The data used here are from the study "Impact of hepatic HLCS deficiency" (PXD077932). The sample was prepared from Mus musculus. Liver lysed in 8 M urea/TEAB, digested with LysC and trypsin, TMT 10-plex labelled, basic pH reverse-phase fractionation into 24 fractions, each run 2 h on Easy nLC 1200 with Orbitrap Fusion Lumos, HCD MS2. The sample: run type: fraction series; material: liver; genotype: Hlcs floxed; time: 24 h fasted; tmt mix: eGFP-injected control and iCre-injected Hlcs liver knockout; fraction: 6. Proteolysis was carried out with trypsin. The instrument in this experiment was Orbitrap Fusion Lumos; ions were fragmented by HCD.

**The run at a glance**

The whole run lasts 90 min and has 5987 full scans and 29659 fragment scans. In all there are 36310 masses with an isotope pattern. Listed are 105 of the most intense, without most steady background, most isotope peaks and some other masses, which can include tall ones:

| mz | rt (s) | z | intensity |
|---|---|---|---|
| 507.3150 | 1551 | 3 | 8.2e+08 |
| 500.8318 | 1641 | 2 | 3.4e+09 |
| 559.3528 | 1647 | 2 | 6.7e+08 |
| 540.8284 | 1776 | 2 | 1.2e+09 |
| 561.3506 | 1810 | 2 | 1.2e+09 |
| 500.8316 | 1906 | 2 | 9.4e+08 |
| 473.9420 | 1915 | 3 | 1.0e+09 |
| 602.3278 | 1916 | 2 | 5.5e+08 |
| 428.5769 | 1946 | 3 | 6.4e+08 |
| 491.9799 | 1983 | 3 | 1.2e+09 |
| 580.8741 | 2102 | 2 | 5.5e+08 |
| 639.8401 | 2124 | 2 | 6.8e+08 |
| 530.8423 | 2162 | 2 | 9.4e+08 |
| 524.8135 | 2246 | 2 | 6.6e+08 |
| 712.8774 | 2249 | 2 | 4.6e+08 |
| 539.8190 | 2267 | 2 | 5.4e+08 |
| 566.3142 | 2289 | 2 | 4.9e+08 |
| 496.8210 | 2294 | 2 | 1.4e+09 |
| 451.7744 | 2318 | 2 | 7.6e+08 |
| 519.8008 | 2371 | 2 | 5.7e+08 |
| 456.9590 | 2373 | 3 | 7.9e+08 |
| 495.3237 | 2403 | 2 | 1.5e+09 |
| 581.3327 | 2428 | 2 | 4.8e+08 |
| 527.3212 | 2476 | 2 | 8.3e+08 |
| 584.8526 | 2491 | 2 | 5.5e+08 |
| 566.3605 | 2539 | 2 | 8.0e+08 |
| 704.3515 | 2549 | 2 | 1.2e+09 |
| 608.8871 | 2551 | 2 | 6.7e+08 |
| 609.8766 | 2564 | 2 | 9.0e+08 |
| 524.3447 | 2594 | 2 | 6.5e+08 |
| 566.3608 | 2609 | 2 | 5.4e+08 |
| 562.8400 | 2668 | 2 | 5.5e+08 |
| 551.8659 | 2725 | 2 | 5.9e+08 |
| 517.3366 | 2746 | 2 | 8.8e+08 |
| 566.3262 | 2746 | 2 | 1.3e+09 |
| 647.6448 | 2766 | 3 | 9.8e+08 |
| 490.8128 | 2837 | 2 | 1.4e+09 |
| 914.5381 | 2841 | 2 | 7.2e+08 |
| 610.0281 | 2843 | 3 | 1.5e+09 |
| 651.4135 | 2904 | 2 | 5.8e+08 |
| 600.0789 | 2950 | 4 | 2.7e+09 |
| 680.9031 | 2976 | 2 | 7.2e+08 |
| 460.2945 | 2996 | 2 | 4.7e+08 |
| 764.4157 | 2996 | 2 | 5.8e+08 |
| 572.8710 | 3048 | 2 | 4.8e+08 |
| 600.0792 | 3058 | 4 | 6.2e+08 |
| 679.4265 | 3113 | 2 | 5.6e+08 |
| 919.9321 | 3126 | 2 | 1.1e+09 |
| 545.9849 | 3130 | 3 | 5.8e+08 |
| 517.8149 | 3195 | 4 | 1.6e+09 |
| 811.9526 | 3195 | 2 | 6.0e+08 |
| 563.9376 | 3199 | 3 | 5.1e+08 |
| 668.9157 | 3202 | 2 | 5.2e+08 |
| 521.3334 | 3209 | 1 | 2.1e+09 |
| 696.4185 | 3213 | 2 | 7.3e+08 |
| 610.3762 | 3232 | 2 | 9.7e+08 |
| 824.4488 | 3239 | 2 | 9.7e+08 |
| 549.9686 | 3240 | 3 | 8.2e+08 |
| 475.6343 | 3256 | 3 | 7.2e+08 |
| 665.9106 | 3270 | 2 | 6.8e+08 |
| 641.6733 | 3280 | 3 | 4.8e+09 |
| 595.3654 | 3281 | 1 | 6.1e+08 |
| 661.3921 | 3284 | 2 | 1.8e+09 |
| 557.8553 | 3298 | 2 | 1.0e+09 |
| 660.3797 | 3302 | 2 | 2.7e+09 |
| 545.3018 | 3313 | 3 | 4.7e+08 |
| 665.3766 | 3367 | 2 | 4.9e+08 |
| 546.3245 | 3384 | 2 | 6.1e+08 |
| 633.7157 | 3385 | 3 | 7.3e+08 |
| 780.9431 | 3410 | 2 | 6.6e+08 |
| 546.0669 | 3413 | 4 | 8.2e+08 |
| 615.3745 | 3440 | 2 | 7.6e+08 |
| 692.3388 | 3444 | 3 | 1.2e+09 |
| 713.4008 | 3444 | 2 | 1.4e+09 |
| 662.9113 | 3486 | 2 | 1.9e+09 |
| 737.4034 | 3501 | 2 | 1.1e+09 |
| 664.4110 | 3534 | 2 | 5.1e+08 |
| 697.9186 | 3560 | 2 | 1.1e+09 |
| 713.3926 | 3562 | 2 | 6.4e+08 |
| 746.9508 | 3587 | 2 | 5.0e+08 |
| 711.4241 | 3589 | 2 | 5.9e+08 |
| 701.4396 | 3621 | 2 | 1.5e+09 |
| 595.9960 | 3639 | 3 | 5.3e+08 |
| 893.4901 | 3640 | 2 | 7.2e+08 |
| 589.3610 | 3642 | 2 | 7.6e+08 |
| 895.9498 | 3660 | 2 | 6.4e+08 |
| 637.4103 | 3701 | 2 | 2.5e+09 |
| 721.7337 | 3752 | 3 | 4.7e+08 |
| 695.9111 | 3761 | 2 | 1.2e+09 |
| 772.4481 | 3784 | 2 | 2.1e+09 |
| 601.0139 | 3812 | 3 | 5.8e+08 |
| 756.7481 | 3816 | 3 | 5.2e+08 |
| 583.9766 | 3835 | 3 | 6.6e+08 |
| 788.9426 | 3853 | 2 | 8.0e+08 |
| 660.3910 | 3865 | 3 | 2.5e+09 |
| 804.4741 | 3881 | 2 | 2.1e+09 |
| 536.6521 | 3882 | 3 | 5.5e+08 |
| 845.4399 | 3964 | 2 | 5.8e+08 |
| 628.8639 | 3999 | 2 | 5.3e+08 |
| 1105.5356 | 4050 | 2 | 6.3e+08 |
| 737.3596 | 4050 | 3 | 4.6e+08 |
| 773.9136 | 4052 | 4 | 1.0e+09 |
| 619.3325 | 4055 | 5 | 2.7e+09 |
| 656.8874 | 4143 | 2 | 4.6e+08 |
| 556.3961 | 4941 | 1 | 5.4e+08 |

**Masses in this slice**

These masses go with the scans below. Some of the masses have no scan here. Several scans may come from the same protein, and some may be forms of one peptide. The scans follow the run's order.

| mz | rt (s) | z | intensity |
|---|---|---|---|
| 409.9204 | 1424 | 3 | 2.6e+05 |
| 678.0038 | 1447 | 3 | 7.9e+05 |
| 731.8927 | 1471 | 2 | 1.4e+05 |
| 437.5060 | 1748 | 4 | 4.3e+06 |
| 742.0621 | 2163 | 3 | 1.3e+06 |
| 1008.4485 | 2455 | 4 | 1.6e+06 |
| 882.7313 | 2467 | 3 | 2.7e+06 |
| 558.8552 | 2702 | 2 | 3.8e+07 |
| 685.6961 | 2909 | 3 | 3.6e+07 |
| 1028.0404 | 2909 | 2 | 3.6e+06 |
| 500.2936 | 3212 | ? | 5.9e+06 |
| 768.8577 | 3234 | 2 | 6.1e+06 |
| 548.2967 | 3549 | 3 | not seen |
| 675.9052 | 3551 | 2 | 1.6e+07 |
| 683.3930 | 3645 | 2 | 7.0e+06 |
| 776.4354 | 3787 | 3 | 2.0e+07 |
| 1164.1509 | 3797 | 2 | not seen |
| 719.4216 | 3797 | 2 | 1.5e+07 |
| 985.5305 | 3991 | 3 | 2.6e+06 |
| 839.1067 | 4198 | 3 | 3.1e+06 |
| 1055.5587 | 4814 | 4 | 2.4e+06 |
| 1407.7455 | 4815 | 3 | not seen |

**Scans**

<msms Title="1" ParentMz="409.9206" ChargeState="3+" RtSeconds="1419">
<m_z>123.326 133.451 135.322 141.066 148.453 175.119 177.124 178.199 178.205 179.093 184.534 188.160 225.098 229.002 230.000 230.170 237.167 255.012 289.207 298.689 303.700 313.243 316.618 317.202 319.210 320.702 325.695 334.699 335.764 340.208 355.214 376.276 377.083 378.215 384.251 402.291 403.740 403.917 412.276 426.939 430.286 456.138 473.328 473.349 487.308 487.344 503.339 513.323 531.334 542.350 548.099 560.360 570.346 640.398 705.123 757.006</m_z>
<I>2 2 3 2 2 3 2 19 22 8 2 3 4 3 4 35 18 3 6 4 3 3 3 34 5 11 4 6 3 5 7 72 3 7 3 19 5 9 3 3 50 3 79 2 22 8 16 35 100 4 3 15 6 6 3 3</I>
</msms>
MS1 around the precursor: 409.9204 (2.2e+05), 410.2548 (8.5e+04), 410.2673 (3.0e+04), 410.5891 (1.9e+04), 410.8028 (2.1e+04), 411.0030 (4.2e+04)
Proposed peptide: (tmt)-SITHSPK(tmt), probability 99%
From: Phytanoyl-CoA dioxygenase domain-containing protein 1 (Phyhd1, Q9DB26)
Assignments:
internal HS 225.098
whole tag 230.170
y2²⁺ 237.167
a1 289.207
b1 317.202
b4-H2O²⁺ 325.695
b4²⁺ 334.699
y4-H2O²⁺ 340.208
y1 376.276
b5²⁺ 378.215
a2 402.291
parent-H2O³⁺ 403.917
b2-H2O 412.276
b2 430.286
y2 473.328
a3 503.339
b3-H2O 513.323
b3 531.334
y3-H2O 542.350
y3 560.360

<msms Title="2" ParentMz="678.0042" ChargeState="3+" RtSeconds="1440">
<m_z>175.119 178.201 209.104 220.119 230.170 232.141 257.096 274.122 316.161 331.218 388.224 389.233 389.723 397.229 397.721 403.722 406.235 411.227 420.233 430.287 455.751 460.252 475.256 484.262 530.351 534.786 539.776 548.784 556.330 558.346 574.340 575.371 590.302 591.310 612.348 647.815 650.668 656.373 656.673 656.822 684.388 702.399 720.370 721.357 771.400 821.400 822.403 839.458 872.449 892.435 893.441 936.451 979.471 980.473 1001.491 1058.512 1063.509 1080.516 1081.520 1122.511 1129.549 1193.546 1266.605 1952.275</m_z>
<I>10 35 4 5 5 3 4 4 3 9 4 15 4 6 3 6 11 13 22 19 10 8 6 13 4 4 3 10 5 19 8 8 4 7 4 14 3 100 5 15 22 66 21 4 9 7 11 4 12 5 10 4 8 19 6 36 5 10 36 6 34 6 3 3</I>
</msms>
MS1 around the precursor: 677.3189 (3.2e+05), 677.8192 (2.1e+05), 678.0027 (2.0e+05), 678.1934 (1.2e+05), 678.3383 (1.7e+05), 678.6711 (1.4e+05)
Proposed peptide: no reliable match

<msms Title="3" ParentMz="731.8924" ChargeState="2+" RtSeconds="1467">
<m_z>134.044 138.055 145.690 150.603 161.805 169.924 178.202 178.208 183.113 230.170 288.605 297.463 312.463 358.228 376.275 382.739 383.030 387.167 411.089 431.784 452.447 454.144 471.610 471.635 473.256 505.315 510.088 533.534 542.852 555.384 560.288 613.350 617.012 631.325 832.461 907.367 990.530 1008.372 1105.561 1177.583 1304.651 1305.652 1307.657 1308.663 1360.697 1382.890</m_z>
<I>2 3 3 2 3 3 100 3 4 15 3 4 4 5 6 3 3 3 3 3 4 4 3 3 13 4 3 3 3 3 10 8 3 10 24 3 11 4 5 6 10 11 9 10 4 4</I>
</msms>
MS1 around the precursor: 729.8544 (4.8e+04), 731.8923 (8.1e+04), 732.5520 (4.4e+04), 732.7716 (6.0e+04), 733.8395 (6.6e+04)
Proposed peptide: (tmt)-QDSAPTEEK(tmt), probability 99%
From: Ribosome assembly protein METTL17, mitochondrial (Mettl17, Q3U2U7)
Assignments:
whole tag 230.170
b1 358.228
y1 376.275
b2 473.256
y2 505.315
b3 560.288
b4 631.325
y5 832.461
y7 990.530
y8 1105.561

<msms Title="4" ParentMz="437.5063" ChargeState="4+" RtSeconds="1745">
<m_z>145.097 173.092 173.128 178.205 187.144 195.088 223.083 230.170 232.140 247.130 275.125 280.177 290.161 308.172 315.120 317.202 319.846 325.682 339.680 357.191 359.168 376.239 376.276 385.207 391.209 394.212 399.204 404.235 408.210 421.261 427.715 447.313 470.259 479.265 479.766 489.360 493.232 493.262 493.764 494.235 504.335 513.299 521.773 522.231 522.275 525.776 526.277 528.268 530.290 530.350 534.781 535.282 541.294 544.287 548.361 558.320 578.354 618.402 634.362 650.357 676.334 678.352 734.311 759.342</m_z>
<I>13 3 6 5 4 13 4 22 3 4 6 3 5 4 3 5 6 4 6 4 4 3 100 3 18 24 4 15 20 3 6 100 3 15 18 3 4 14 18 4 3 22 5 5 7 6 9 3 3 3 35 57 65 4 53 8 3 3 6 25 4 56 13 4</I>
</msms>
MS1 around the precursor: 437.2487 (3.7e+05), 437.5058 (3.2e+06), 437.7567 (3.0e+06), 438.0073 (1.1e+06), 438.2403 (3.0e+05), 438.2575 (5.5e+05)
Proposed peptide: (tmt)-SSHHHGLTITAK(tmt), probability 99%
From: Protein AMBP (Ambp, Q07456)
Assignments:
internal TA-CO 145.097
internal TA 173.092
internal HG 195.088
whole tag 230.170
internal HH-CO 247.130
internal HH 275.125
internal HGL 308.172
b1 317.202
b4²⁺ 339.680
a2 376.239
y1 376.276
b5-H2O²⁺ 399.204
b2 404.235
b5²⁺ 408.210
b6-H2O²⁺ 427.715
y2 447.313
b7²⁺ 493.262
a3 513.299
y3-H2O 530.350
b8-H2O²⁺ 534.781
b3 541.294
y3 548.361
a4 650.357
b4 678.352

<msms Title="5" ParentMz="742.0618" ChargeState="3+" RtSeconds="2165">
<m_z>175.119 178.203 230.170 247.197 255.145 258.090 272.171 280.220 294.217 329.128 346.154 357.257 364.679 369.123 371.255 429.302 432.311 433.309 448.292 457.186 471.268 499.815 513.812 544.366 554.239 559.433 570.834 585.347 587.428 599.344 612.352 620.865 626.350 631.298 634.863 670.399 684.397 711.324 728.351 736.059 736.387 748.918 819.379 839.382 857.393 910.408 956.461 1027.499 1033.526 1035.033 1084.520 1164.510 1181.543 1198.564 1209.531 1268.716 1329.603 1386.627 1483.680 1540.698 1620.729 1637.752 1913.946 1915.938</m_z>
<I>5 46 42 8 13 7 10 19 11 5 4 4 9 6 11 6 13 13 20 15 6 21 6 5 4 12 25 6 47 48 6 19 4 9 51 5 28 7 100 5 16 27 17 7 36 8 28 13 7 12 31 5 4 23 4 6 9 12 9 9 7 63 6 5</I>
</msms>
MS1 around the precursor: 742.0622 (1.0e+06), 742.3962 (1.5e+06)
Proposed peptide: (tmt)-K(tmt)PGPGMNGAVEPC(cam)AQPR, probability 99%
From: Na(+)/H(+) exchange regulatory cofactor NHE-RF3 (Pdzk1, Q9JIL4)
Assignments:
y1 175.119
whole tag 230.170
y2-NH3 255.145
internal PC(cam) 258.090
y2 272.171
b1²⁺ 294.217
internal PC(cam)A 329.128
y6²⁺ 364.679
b3²⁺ 371.255
b5²⁺ 448.292
internal PC(cam)AQ 457.186
y4 471.268
b6²⁺ 513.812
internal PC(cam)AQP 554.239
a1 559.433
b7²⁺ 570.834
b1 587.428
b8²⁺ 599.344
b9-NH3²⁺ 626.350
y5 631.298
b9²⁺ 634.863
b10²⁺ 684.397
y6-NH3 711.324
y6 728.351
parent-H2O³⁺ 736.059
parent-NH3³⁺ 736.387
b11²⁺ 748.918
y16²⁺ 819.379
y7-H2O 839.382
y7 857.393
y8 956.461
y9 1027.499
y10 1084.520
y11-NH3 1181.543
y11 1198.564
b9 1268.716
y12 1329.603
y13 1386.627
y14 1483.680
y15 1540.698
y16-NH3 1620.729
y16 1637.752

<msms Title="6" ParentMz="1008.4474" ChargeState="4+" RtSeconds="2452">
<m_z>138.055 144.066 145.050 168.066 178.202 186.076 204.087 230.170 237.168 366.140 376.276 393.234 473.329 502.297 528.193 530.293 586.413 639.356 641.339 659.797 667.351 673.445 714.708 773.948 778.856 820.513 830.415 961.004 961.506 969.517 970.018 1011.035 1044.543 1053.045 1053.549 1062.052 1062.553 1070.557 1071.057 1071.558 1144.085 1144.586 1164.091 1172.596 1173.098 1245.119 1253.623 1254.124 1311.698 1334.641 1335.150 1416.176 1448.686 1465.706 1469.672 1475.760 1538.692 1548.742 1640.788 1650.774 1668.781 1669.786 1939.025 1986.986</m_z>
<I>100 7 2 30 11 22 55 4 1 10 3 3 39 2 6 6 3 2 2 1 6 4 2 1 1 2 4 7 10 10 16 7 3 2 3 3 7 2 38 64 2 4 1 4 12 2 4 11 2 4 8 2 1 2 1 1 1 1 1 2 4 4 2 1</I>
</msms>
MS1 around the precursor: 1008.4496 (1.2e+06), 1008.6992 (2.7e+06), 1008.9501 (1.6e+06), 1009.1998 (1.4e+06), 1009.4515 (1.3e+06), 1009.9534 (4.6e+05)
Proposed peptide: (tmt)-YHHYSSN(HexNAc4Hex7Fuc1)FSIPK(tmt), probability 90%
From: Low affinity immunoglobulin gamma Fc region receptor II (Fcgr2, P08101)
Assignments:
HexNAc fragment oxonium 138.055
HexNAc fragment oxonium 144.066
HexNAc-2H2O oxonium 168.066
HexNAc-H2O oxonium 186.076
HexNAc oxonium 204.087
whole tag 230.170
y2²⁺ 237.168
HexHexNAc oxonium 366.140
y1 376.276
b1 393.234
y2 473.329
a2 502.297
Hex2HexNAc oxonium 528.193
b2 530.293
y3 586.413
a3 639.356
b3 667.351
y4 673.445
y5 820.513
b4 830.415
Y0²⁺ 969.517
Y0²⁺+i 970.018
Y1²⁺ 1071.057
Y1²⁺+i 1071.558
Y1+Fuc²⁺ 1144.085
Y2²⁺ 1172.596
Y3²⁺ 1253.623
Y3²⁺+i 1254.124
Y4²⁺ 1334.641
Y4²⁺+i 1335.150
b10-NH3 1448.686
b10 1465.706

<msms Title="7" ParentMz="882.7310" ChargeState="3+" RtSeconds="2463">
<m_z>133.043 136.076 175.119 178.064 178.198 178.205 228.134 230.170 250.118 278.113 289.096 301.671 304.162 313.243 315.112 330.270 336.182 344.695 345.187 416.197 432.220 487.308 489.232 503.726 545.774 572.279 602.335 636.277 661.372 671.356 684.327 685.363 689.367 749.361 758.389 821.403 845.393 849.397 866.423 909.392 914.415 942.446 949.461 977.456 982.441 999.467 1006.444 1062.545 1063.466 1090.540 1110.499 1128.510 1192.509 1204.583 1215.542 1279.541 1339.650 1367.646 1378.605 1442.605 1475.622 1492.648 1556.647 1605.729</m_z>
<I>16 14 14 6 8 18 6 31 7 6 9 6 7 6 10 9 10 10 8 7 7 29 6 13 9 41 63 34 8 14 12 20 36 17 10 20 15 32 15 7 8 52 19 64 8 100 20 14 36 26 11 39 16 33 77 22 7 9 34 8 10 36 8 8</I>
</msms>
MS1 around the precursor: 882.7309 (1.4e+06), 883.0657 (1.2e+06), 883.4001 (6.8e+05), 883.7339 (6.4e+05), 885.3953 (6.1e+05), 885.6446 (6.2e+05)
Proposed peptide: K(tmt)EDSC(cam)QLNYSEGPC(cam)LGM(ox)QER, probability 99%
From: Protein AMBP (Ambp, Q07456)
Assignments:
Imm-C(cam) 133.043
Imm-Y 136.076
y1 175.119
internal LN 228.134
whole tag 230.170
internal NY-CO 250.118
internal NY 278.113
internal C(cam)Q 289.096
b3²⁺ 301.671
y2 304.162
internal GPC(cam) 315.112
a1 330.270
b4-H2O²⁺ 336.182
b4²⁺ 345.187
b5-H2O²⁺ 416.197
y3 432.220
b2 487.308
b6²⁺ 489.232
y8²⁺ 503.726
b7²⁺ 545.774
y5-CH4SO 572.279
b3 602.335
y5 636.277
a4 661.372
b4-H2O 671.356
b9²⁺ 684.327
y6-CH4SO 685.363
b4 689.367
y6 749.361
a5 821.403
y7-CH4SO 845.393
b5 849.397
y7 909.392
y8-CH4SO 942.446
a6 949.461
b6 977.456
y9-CH4SO 999.467
y8 1006.444
a7 1062.545
y9 1063.466
b7 1090.540
y10-CH4SO 1128.510
y10 1192.509
b8 1204.583
y11-CH4SO 1215.542
y11 1279.541
a9 1339.650
b9 1367.646
y12-CH4SO 1378.605
y12 1442.605
y13-CH4SO 1492.648
y13 1556.647
y14-CH4SO 1605.729

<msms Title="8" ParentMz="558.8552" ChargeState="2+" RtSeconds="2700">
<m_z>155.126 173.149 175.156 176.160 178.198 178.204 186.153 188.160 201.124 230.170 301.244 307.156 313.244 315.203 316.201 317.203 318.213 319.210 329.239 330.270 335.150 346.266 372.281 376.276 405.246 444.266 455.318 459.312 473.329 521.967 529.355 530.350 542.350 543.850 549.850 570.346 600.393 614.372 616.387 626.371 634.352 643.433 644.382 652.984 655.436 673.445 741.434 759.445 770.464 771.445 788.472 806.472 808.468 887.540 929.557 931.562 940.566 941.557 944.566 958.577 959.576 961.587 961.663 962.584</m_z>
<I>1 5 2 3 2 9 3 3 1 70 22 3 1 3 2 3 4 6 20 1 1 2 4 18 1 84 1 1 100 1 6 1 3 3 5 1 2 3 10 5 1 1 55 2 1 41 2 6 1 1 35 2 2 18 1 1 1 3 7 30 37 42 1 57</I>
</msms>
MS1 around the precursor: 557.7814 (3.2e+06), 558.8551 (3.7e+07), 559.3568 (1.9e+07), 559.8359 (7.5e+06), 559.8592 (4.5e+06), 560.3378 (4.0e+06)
Proposed peptide: no peptide assigned

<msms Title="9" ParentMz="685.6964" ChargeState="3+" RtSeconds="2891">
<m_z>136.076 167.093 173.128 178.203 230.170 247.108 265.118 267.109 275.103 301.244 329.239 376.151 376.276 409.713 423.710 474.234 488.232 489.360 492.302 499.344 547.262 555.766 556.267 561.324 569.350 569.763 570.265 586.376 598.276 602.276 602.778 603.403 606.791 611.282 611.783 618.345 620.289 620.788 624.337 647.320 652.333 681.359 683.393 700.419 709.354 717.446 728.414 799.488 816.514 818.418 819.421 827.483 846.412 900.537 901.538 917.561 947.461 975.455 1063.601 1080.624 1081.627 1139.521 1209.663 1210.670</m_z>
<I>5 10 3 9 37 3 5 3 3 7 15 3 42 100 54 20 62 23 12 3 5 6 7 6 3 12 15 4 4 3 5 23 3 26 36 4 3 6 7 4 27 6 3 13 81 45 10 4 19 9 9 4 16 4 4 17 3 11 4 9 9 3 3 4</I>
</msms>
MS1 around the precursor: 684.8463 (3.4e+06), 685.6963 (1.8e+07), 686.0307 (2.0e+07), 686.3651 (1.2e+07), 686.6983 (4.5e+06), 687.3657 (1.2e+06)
Proposed peptide: (tmt)-VYC(cam)GHEYTVNNLK(tmt), probability 99%
From: Hydroxyacylglutathione hydrolase, mitochondrial (Hagh, Q99KB8)
Assignments:
Imm-Y 136.076
whole tag 230.170
internal YT-H2O 247.108
internal YT 265.118
internal HE 267.109
a1 301.244
b1 329.239
y1 376.276
b5²⁺ 423.710
b6²⁺ 488.232
y2 489.360
b2 492.302
b7²⁺ 569.763
b7²⁺+i 570.265
y3-NH3 586.376
y3 603.403
b8-H2O²⁺ 611.282
b8-H2O²⁺+i 611.783
b8²⁺ 620.289
a3 624.337
b3 652.333
a4 681.359
y4-NH3 700.419
b4 709.354
y4 717.446
y5-NH3 799.488
y5 816.514
a5 818.418
a5+i 819.421
b5 846.412
y6-NH3 900.537
y6-NH3+i 901.538
y6 917.561
a6 947.461
b6 975.455
y7-NH3 1063.601
y7 1080.624
y7+i 1081.627
y8 1209.663
y8+i 1210.670

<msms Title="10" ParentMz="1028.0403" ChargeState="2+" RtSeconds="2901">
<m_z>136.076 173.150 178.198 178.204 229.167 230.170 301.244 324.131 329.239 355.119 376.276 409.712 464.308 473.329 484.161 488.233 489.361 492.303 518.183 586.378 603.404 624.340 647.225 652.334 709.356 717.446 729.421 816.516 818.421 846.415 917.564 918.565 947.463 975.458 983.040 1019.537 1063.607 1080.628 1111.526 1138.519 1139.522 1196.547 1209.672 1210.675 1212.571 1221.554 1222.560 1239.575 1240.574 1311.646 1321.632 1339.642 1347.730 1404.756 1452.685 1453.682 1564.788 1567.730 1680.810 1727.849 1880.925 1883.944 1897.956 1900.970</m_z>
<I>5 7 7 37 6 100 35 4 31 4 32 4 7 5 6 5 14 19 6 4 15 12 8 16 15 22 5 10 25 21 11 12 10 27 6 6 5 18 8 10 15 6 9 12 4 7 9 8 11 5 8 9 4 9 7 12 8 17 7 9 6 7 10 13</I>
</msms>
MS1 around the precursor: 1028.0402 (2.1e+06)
Same neutral mass as scan 9, at another charge and at about the same time. Shared peaks include that scan's y1, y2, y3, y4, y5, y6, y7 and y8.
Proposed peptide: (tmt)-VYC(cam)GHEYTVNNLK(tmt), probability 99%
From: Hydroxyacylglutathione hydrolase, mitochondrial (Hagh, Q99KB8)
Assignments:
Imm-Y 136.076
whole tag 230.170
a1 301.244
internal GHE 324.131
b1 329.239
internal C(cam)GH 355.119
y1 376.276
a2 464.308
internal C(cam)GHE 484.161
b6²⁺ 488.233
y2 489.361
b2 492.303
internal YC(cam)GH 518.183
y3-NH3 586.378
y3 603.404
a3 624.340
b3 652.334
b4 709.356
y4 717.446
y5 816.516
a5 818.421
b5 846.415
y6 917.564
y6+i 918.565
a6 947.463
b6 975.458
parent-NH3²⁺ 1019.537
y7-NH3 1063.607
y7 1080.628
b7 1138.519
y8 1209.672
y8+i 1210.675
b8-H2O 1221.554
b8-H2O+i 1222.560
b8 1239.575
b8+i 1240.574
b10 1452.685
b10+i 1453.682

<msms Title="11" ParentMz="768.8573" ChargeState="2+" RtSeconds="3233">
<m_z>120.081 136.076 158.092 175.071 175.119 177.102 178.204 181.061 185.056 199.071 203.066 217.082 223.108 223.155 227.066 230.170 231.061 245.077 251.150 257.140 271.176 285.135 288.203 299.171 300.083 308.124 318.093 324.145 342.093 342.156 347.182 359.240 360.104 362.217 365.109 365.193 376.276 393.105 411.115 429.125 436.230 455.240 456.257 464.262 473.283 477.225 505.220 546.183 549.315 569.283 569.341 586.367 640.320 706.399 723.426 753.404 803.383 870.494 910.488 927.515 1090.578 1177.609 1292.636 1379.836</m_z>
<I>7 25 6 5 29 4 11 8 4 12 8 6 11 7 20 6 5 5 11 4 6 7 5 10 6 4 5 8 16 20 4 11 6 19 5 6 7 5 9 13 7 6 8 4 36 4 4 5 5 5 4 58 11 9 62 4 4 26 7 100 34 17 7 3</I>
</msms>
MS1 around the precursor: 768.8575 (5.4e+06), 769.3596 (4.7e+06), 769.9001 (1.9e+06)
Proposed peptide: EDDSYGFHLNAIR, probability 99%
From: Na(+)/H(+) exchange regulatory cofactor NHE-RF3 (Pdzk1, Q9JIL4)
Assignments:
Imm-F 120.081
Imm-Y 136.076
y1-NH3 158.092
internal DS-CO 175.071
y1 175.119
internal DS-H2O 185.056
internal DS 203.066
a2 217.082
internal HL-CO 223.155
b2-H2O 227.066
internal DD 231.061
b2 245.077
internal HL 251.150
internal FH-CO 257.140
y2-NH3 271.176
internal FH 285.135
y2 288.203
internal LNA 299.171
internal DDS-H2O 300.083
internal SYG 308.124
internal DDS 318.093
b3-H2O 342.093
internal GFH 342.156
y3 359.240
b3 360.104
y6²⁺ 362.217
internal HLN 365.193
b4-H2O 429.125
internal HLNA 436.230
internal GFHL 455.240
y4-NH3 456.257
y8²⁺ 464.262
y4 473.283
internal YGFH 505.220
y5-NH3 569.341
y5 586.367
y6-NH3 706.399
y6 723.426
y7 870.494
y8-NH3 910.488
y8 927.515
y9 1090.578
y10 1177.609
y11 1292.636

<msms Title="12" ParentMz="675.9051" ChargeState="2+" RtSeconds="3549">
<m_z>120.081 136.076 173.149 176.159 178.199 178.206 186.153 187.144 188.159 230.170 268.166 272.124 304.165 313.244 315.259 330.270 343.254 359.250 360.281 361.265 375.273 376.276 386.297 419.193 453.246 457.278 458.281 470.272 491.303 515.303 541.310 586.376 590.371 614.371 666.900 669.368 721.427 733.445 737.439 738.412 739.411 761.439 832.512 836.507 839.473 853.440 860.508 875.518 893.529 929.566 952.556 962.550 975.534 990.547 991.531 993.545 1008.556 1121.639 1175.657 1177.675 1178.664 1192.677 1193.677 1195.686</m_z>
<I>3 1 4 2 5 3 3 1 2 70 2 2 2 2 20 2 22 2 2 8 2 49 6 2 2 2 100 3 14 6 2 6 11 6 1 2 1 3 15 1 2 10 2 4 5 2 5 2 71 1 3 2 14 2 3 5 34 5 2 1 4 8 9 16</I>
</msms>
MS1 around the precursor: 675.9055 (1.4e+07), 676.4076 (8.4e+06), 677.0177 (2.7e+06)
Proposed peptide: (tmt)-IN(deam)GVFVDK(tmt), probability 99%
From: Na(+)/H(+) exchange regulatory cofactor NHE-RF3 (Pdzk1, Q9JIL4)
Assignments:
Imm-F 120.081
whole tag 230.170
internal N(deam)GV 272.124
internal GVF 304.165
a1 315.259
b1 343.254
y1-NH3 359.250
y1 376.276
internal N(deam)GVF 419.193
b2 458.281
y2 491.303
b3 515.303
a4 586.376
y3 590.371
b4 614.371
parent-H2O²⁺ 666.900
a5 733.445
y4 737.439
b5 761.439
a6 832.512
y5 836.507
b6 860.508
y6-H2O 875.518
y6 893.529
b7 975.534
y7-H2O 990.547
y7-NH3 991.531
y7 1008.556

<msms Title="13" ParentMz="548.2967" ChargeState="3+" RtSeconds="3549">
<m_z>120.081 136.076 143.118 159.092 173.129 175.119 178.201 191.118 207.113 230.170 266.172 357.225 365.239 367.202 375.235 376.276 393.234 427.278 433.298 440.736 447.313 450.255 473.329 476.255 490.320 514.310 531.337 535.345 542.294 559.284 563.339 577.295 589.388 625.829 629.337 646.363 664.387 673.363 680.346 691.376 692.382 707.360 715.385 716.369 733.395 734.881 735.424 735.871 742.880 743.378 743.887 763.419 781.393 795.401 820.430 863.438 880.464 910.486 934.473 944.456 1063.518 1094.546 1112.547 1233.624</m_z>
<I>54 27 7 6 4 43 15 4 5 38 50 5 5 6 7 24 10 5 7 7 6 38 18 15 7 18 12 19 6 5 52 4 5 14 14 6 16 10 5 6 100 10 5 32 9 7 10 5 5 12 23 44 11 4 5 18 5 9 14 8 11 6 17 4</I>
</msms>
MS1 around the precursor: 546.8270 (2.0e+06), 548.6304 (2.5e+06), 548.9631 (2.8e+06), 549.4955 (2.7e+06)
Proposed peptide: (tmt)-YGIEAFSDSLRR, probability 99%
From: Cis-retinol/3alpha hydroxysterol short-chain dehydrogenase-like protein (Rdh16f2, Q8K3M1)
Assignments:
Imm-F 120.081
Imm-Y 136.076
y1 175.119
whole tag 230.170
y4²⁺ 266.172
internal SLR 357.225
a1 365.239
y6²⁺ 367.202
b1 393.234
y3-NH3 427.278
y7²⁺ 440.736
b2 450.255
y8²⁺ 476.255
y4-NH3 514.310
y4 531.337
a3 535.345
parent-H2O³⁺ 542.294
b3 563.339
y11²⁺ 625.829
y5-NH3 629.337
y5 646.363
a4 664.387
b4 692.382
y6-H2O 715.385
y6-NH3 716.369
y6 733.395
b11²⁺ 734.881
a5 735.424
b5 763.419
y7-NH3 863.438
y7 880.464
b6 910.486
y8-NH3 934.473
y9-NH3 1063.518
b8-H2O 1094.546
b8 1112.547
y11-NH3 1233.624

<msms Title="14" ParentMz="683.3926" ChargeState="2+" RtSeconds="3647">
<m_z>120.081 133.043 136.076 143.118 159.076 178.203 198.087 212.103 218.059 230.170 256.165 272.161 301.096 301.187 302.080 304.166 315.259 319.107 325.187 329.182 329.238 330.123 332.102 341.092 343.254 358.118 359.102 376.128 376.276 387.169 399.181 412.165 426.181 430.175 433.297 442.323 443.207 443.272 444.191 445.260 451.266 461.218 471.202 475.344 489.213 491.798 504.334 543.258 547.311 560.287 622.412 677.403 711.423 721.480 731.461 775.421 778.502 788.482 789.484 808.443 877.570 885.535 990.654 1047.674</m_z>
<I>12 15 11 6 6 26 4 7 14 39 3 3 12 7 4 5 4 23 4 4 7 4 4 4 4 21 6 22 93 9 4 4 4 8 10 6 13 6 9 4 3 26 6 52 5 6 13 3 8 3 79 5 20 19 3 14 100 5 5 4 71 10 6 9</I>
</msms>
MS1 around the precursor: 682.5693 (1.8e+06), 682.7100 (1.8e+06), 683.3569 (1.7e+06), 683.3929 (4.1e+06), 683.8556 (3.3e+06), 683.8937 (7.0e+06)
Proposed peptide: C(cam)GTGIVGVFVK(tmt), probability 99%
From: PDZ and LIM domain protein 1 (Pdlim1, O70400)
Assignments:
Imm-F 120.081
a1 133.043
internal GT 159.076
b2 218.059
whole tag 230.170
internal VGV 256.165
internal TGI 272.161
b3-H2O 301.096
internal GVF 304.166
b3 319.107
internal GTGI 329.182
b4-H2O 358.118
b4 376.128
y1 376.276
a5 461.218
b5-H2O 471.202
y2 475.344
b5 489.213
y3 622.412
y4 721.480
y5 778.502
y6 877.570
y7 990.654
y8 1047.674

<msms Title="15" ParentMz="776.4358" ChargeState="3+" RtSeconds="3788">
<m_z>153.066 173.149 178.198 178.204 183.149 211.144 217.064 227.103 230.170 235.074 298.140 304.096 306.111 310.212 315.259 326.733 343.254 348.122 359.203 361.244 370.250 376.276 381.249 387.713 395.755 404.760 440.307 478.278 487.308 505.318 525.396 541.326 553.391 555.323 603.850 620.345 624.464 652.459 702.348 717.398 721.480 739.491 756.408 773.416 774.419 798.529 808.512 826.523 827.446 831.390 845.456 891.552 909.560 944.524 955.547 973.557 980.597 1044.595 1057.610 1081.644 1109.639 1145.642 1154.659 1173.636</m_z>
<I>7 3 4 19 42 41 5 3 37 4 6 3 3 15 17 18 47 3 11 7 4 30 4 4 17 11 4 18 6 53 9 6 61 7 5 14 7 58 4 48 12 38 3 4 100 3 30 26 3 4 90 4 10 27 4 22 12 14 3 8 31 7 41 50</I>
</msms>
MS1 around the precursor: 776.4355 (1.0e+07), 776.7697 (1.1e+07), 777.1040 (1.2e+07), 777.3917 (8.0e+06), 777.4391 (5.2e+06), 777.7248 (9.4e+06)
Proposed peptide: (tmt)-IPIVSSM(ox)AEPLVAGPDEK(tmt), probability 99%
From: Na(+)/H(+) exchange regulatory cofactor NHE-RF3 (Pdzk1, Q9JIL4)
Assignments:
internal PI-CO 183.149
internal PI 211.144
internal SM(ox)-H2O 217.064
internal EP 227.103
whole tag 230.170
internal SM(ox) 235.074
internal AEP 298.140
internal SM(ox)A 306.111
internal PIV 310.212
a1 315.259
b1 343.254
internal M(ox)AE 348.122
y4²⁺ 359.203
y1 376.276
internal PLVA 381.249
y5²⁺ 387.713
b2 440.307
y2-H2O 487.308
y2 505.318
a3 525.396
b3 553.391
y3 620.345
a4 624.464
b4 652.459
y4 717.398
b5-H2O 721.480
b5 739.491
y5-H2O 756.408
y5 774.419
a6 798.529
b6-H2O 808.512
b6 826.523
y6-H2O 827.446
y6 845.456
b7-CH4SO 909.560
y7 944.524
b7-H2O 955.547
b7 973.557
b8-CH4SO 980.597
b8 1044.595
y8 1057.610
b9-CH4SO 1109.639
a9 1145.642
y9 1154.659
b9 1173.636

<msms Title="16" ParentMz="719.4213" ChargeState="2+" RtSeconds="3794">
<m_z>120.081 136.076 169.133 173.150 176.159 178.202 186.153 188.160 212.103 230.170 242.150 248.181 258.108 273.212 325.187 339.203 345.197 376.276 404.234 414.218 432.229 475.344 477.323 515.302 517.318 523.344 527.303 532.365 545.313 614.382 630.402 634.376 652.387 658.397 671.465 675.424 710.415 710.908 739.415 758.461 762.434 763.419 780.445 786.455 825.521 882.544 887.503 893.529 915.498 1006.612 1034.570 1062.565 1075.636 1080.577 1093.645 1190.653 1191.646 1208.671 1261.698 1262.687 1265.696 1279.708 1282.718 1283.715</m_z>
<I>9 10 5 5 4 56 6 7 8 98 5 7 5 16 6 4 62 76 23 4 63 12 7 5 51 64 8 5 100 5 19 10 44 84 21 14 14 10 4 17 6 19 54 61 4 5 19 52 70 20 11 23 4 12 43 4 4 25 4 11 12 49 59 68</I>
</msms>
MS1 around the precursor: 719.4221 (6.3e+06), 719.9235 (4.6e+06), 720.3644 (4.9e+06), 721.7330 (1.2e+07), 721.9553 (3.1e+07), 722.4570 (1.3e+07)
Proposed peptide: (tmt)-DSLLQEFK(tmt), probability 99%
From: Protein AMBP (Ambp, Q07456)
Assignments:
Imm-F 120.081
whole tag 230.170
internal LQ 242.150
internal QE 258.108
b1 345.197
y1 376.276
a2 404.234
b2-H2O 414.218
b2 432.229
a3 517.318
y2 523.344
b3-H2O 527.303
b3 545.313
a4 630.402
y3-H2O 634.376
y3 652.387
b4 658.397
parent-H2O²⁺ 710.415
parent-NH3²⁺ 710.908
a5 758.461
y4-H2O 762.434
y4-NH3 763.419
y4 780.445
b5 786.455
a6 887.503
y5 893.529
b6 915.498
y6 1006.612
a7 1034.570
b7 1062.565
y7-H2O 1075.636
y7 1093.645

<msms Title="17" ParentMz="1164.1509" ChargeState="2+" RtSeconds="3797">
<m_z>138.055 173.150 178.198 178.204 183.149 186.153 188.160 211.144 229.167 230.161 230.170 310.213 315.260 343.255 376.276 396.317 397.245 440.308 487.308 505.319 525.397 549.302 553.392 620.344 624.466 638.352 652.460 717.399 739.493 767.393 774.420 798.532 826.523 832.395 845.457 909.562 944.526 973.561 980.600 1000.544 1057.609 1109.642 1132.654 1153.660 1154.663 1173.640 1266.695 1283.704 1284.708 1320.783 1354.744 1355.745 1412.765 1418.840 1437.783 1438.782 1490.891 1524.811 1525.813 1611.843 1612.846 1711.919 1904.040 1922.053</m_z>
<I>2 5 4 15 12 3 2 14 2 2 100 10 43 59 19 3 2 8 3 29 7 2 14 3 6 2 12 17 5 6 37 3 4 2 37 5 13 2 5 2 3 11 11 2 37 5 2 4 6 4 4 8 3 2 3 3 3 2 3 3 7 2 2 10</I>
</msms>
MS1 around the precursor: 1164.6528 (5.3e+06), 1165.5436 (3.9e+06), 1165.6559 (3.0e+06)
Same neutral mass as scan 15, at another charge and at about the same time. Recurring here: that scan's y2, y3, y4, y5, y6, y7, y8 and y9.
Proposed peptide: (tmt)-IPIVSSM(ox)AEPLVAGPDEK(tmt), probability 99%
From: Na(+)/H(+) exchange regulatory cofactor NHE-RF3 (Pdzk1, Q9JIL4)
Assignments:
internal PI-CO 183.149
internal PI 211.144
whole tag 230.170
internal PIV 310.213
a1 315.260
b1 343.255
y1 376.276
internal PIVS 397.245
b2 440.308
y2-H2O 487.308
y2 505.319
a3 525.397
b3 553.392
y3 620.344
a4 624.466
b4 652.460
y4 717.399
b5 739.493
y5 774.420
a6 798.532
b6 826.523
y6 845.457
b7-CH4SO 909.562
y7 944.526
b7 973.561
b8-CH4SO 980.600
y8 1057.609
b9-CH4SO 1109.642
y9 1154.663
b9 1173.640
y10 1283.704
y10+i 1284.708
y11 1354.744
b12-CH4SO 1418.840
y12-CH4SO 1437.783
y12-CH4SO+i 1438.782
y13-CH4SO 1524.811
y13-CH4SO+i 1525.813
y14-CH4SO 1611.843

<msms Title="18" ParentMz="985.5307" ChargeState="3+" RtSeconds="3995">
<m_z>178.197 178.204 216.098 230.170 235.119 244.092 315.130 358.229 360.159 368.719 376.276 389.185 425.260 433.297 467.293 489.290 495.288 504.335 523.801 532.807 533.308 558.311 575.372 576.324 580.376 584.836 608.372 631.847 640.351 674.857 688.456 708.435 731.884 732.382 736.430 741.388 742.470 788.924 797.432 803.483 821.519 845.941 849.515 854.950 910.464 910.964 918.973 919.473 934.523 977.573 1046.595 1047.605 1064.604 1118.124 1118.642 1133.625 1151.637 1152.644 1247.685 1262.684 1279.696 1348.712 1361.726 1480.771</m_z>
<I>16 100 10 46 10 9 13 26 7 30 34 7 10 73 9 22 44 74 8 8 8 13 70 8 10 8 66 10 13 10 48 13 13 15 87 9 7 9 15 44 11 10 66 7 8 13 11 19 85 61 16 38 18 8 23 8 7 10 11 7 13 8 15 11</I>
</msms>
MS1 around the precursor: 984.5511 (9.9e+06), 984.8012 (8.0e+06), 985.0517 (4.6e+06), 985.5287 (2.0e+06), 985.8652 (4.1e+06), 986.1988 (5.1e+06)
Proposed peptide: (tmt)-QHLQIQSSQSNLNEAIMDLAAGK(tmt), probability 99%
From: Glycine N-acyltransferase-like protein (Gm4952, Q5FW57)
Assignments:
internal QS 216.098
whole tag 230.170
internal NE 244.092
internal NEA 315.130
b1 358.229
internal IMD 360.159
b4²⁺ 368.719
y1 376.276
b5²⁺ 425.260
y2 433.297
a2 467.293
b6²⁺ 489.290
b2 495.288
y3 504.335
b7-H2O²⁺ 523.801
b7²⁺ 532.807
b7²⁺+i 533.308
y4 575.372
b8²⁺ 576.324
a3 580.376
b3 608.372
b9²⁺ 640.351
b10-H2O²⁺ 674.857
y5 688.456
a4 708.435
b11-H2O²⁺ 731.884
b11-NH3²⁺ 732.382
b4 736.430
b12-NH3²⁺ 788.924
b12²⁺ 797.432
y6 803.483
a5 821.519
b13-NH3²⁺ 845.941
b5 849.515
b14-NH3²⁺ 910.464
b14-NH3²⁺+i 910.964
b14²⁺ 918.973
b14²⁺+i 919.473
y7 934.523
b6 977.573
b7-H2O 1046.595
y8 1047.605
b7 1064.604
y9 1118.642
b8-H2O 1133.625
b8 1151.637
b8+i 1152.644
y10 1247.685
b9 1279.696
b10-H2O 1348.712
y11 1361.726
b11 1480.771

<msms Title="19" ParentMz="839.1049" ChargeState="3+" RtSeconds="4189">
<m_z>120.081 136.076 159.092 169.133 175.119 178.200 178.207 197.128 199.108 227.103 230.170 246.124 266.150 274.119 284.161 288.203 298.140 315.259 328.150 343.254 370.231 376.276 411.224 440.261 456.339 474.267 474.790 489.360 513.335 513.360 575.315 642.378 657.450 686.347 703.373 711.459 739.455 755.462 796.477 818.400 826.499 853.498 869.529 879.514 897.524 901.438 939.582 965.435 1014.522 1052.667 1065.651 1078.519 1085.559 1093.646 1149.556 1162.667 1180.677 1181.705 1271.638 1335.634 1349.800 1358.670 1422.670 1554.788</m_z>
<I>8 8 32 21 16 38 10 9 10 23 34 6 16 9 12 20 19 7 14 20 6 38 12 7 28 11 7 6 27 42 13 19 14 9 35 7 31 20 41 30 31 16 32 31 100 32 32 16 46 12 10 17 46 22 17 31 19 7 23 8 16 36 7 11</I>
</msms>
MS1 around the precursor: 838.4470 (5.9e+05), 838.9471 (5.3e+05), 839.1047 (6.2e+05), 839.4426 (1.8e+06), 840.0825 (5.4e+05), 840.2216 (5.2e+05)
Proposed peptide: (tmt)-LLGPEGTPVSWALM(ox)DQTGEIR, probability 99%
From: Glycine N-acyltransferase-like protein (Gm4952, Q5FW57)
Assignments:
Imm-W 159.092
internal PV-CO 169.133
y1 175.119
internal PV 197.128
internal TP 199.108
internal PE 227.103
whole tag 230.170
internal SW-CO 246.124
internal PVS-H2O 266.150
internal SW 274.119
internal PVS 284.161
y2 288.203
a1 315.259
b1 343.254
b2 456.339
y4 474.267
b3 513.360
y5 575.315
y6-NH3 686.347
y6 703.373
a5 711.459
b5 739.455
b6 796.477
y7 818.400
a7 869.529
b7-H2O 879.514
b7 897.524
y8-CH4SO 901.438
y8 965.435
y9-CH4SO 1014.522
a9 1065.651
y9 1078.519
y10-CH4SO 1085.559
b9 1093.646
y10 1149.556
b10-H2O 1162.667
b10 1180.677
y11-CH4SO 1271.638
y11 1335.634
y12-CH4SO 1358.670
y12 1422.670
y14-CH4SO 1554.788

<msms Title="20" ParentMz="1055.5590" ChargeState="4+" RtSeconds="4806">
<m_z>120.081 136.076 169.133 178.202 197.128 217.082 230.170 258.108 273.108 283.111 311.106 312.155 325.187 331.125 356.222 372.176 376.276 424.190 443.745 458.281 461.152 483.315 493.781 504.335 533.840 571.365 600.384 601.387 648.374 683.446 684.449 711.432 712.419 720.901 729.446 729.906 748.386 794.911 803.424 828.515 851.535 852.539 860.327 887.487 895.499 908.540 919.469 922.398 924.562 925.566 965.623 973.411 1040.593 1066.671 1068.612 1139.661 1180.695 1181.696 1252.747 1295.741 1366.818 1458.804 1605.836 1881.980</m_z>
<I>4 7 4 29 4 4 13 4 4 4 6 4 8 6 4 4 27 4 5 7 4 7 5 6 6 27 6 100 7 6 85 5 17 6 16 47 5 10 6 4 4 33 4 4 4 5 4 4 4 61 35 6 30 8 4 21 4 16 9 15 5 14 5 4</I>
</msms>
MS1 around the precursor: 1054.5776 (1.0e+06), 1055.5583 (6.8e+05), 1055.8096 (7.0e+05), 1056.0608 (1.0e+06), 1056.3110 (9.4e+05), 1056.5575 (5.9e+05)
Proposed peptide: (tmt)-VELLPALTDNYM(ox)YLIIDEDTQEAAIVDPVQPQK(tmt), probability 99%
From: Hydroxyacylglutathione hydrolase, mitochondrial (Hagh, Q99KB8)
Assignments:
Imm-Y 136.076
internal PV-CO 169.133
internal PV 197.128
internal TD 217.082
whole tag 230.170
internal QE 258.108
internal YM(ox)-CO 283.111
internal YM(ox) 311.106
internal VDP 312.155
internal PVQ 325.187
internal TDN 331.125
y1 376.276
internal M(ox)YL 424.190
b2 458.281
internal DEDT 461.152
y2 504.335
b3 571.365
y3 601.387
b4 684.449
y4-H2O 711.432
y4-NH3 712.419
y4 729.446
y5 828.515
b6 852.539
y6-NH3 908.540
y6 925.566
b7 965.623
y7 1040.593
b8 1066.671
y8 1139.661
b9 1181.696
y9 1252.747
b10 1295.741
b11 1458.804
b12 1605.836
b14 1881.980

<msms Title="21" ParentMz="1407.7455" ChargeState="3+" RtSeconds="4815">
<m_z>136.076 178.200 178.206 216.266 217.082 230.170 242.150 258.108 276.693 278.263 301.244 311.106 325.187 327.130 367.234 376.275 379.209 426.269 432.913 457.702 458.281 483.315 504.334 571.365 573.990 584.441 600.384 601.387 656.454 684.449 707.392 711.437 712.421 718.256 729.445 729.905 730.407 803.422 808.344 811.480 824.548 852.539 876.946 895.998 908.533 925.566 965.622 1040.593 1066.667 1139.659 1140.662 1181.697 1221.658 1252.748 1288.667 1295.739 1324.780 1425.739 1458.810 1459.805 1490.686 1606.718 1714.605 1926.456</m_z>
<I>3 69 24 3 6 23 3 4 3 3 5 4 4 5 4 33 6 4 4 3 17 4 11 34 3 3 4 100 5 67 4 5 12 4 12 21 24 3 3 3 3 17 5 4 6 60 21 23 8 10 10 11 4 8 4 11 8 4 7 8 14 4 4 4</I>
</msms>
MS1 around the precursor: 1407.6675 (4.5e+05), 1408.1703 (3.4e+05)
Proposed peptide: (tmt)-VELLPALTDNYM(ox)YLIIDEDTQEAAIVDPVQPQK(tmt) picked at isotope +2, probability 99%
From: Hydroxyacylglutathione hydrolase, mitochondrial (Hagh, Q99KB8)
Assignments:
Imm-Y 136.076
internal TD 217.082
whole tag 230.170
internal QE 258.108
a1 301.244
internal YM(ox) 311.106
internal PVQ 325.187
y1 376.275
b2 458.281
y2 504.334
b3 571.365
y3 601.387
a4 656.454
b4 684.449
y4-H2O 711.437
y4-NH3 712.421
y4 729.445
y5-NH3 811.480
a6 824.548
b6 852.539
y6-NH3 908.533
y6 925.566
b7 965.622
y7 1040.593
b8 1066.667
y8 1139.659
y8+i 1140.662
b9 1181.697
y9 1252.748
b10 1295.739
b11 1458.810
b11+i 1459.805

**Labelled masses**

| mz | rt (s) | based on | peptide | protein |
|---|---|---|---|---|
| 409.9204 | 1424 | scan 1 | (tmt)-SITHSPK(tmt) | Phyhd1 |
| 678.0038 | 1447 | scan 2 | unassigned | - |
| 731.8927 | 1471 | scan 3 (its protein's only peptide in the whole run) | (tmt)-QDSAPTEEK(tmt) | Mettl17 (rests on one peptide) |
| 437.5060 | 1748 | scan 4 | (tmt)-SSHHHGLTITAK(tmt) | Ambp |
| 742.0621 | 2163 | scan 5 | (tmt)-K(tmt)PGPGMNGAVEPC(cam)AQPR | Pdzk1 |
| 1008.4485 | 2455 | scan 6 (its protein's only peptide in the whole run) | (tmt)-YHHYSSN(HexNAc4Hex7Fuc1)FSIPK(tmt) | Fcgr2 (rests on one peptide) |
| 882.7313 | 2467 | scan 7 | K(tmt)EDSC(cam)QLNYSEGPC(cam)LGM(ox)QER | Ambp |
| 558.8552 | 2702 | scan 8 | unassigned | - |
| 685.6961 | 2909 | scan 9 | (tmt)-VYC(cam)GHEYTVNNLK(tmt) | Hagh |
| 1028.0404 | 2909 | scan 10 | (tmt)-VYC(cam)GHEYTVNNLK(tmt) | Hagh |
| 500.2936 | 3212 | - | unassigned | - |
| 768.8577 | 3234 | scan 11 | EDDSYGFHLNAIR | Pdzk1 |
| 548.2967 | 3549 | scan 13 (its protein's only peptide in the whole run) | (tmt)-YGIEAFSDSLRR | Rdh16f2 (rests on one peptide) |
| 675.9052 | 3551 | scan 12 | (tmt)-IN(deam)GVFVDK(tmt) | Pdzk1 |
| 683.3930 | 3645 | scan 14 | C(cam)GTGIVGVFVK(tmt) | Pdlim1 |
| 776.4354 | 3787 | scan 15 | (tmt)-IPIVSSM(ox)AEPLVAGPDEK(tmt) | Pdzk1 |
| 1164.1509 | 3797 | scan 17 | (tmt)-IPIVSSM(ox)AEPLVAGPDEK(tmt) | Pdzk1 |
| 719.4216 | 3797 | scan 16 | (tmt)-DSLLQEFK(tmt) | Ambp |
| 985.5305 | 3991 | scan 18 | (tmt)-QHLQIQSSQSNLNEAIMDLAAGK(tmt) | Gm4952 |
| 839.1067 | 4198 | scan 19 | (tmt)-LLGPEGTPVSWALM(ox)DQTGEIR | Gm4952 |
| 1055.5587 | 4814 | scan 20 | (tmt)-VELLPALTDNYM(ox)YLIIDEDTQEAAIVDPVQPQK(tmt) | Hagh |
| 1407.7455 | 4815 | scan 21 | (tmt)-VELLPALTDNYM(ox)YLIIDEDTQEAAIVDPVQPQK(tmt) picked at isotope +2 | Hagh |

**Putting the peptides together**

- Scans 4, 7 and 16: 3 peptides of Protein AMBP (Ambp, Q07456). These scans cover residues 137-148, 158-165 and 226-245 of its 349 residues.
- Scans 5, 11, 12, 15 and 17: 4 peptides of Na(+)/H(+) exchange regulatory cofactor NHE-RF3 (Pdzk1, Q9JIL4). These scans cover residues 58-65, 118-134, 384-396 and 468-485 of its 519 residues.
- Scans 9, 10, 20 and 21: 2 peptides of Hydroxyacylglutathione hydrolase, mitochondrial (Hagh, Q99KB8). These scans cover residues 52-84 and 218-230 of its 309 residues.
- Scans 18 and 19: 2 peptides of Glycine N-acyltransferase-like protein (Gm4952, Q5FW57). These scans cover residues 99-121 and 209-229 of its 296 residues.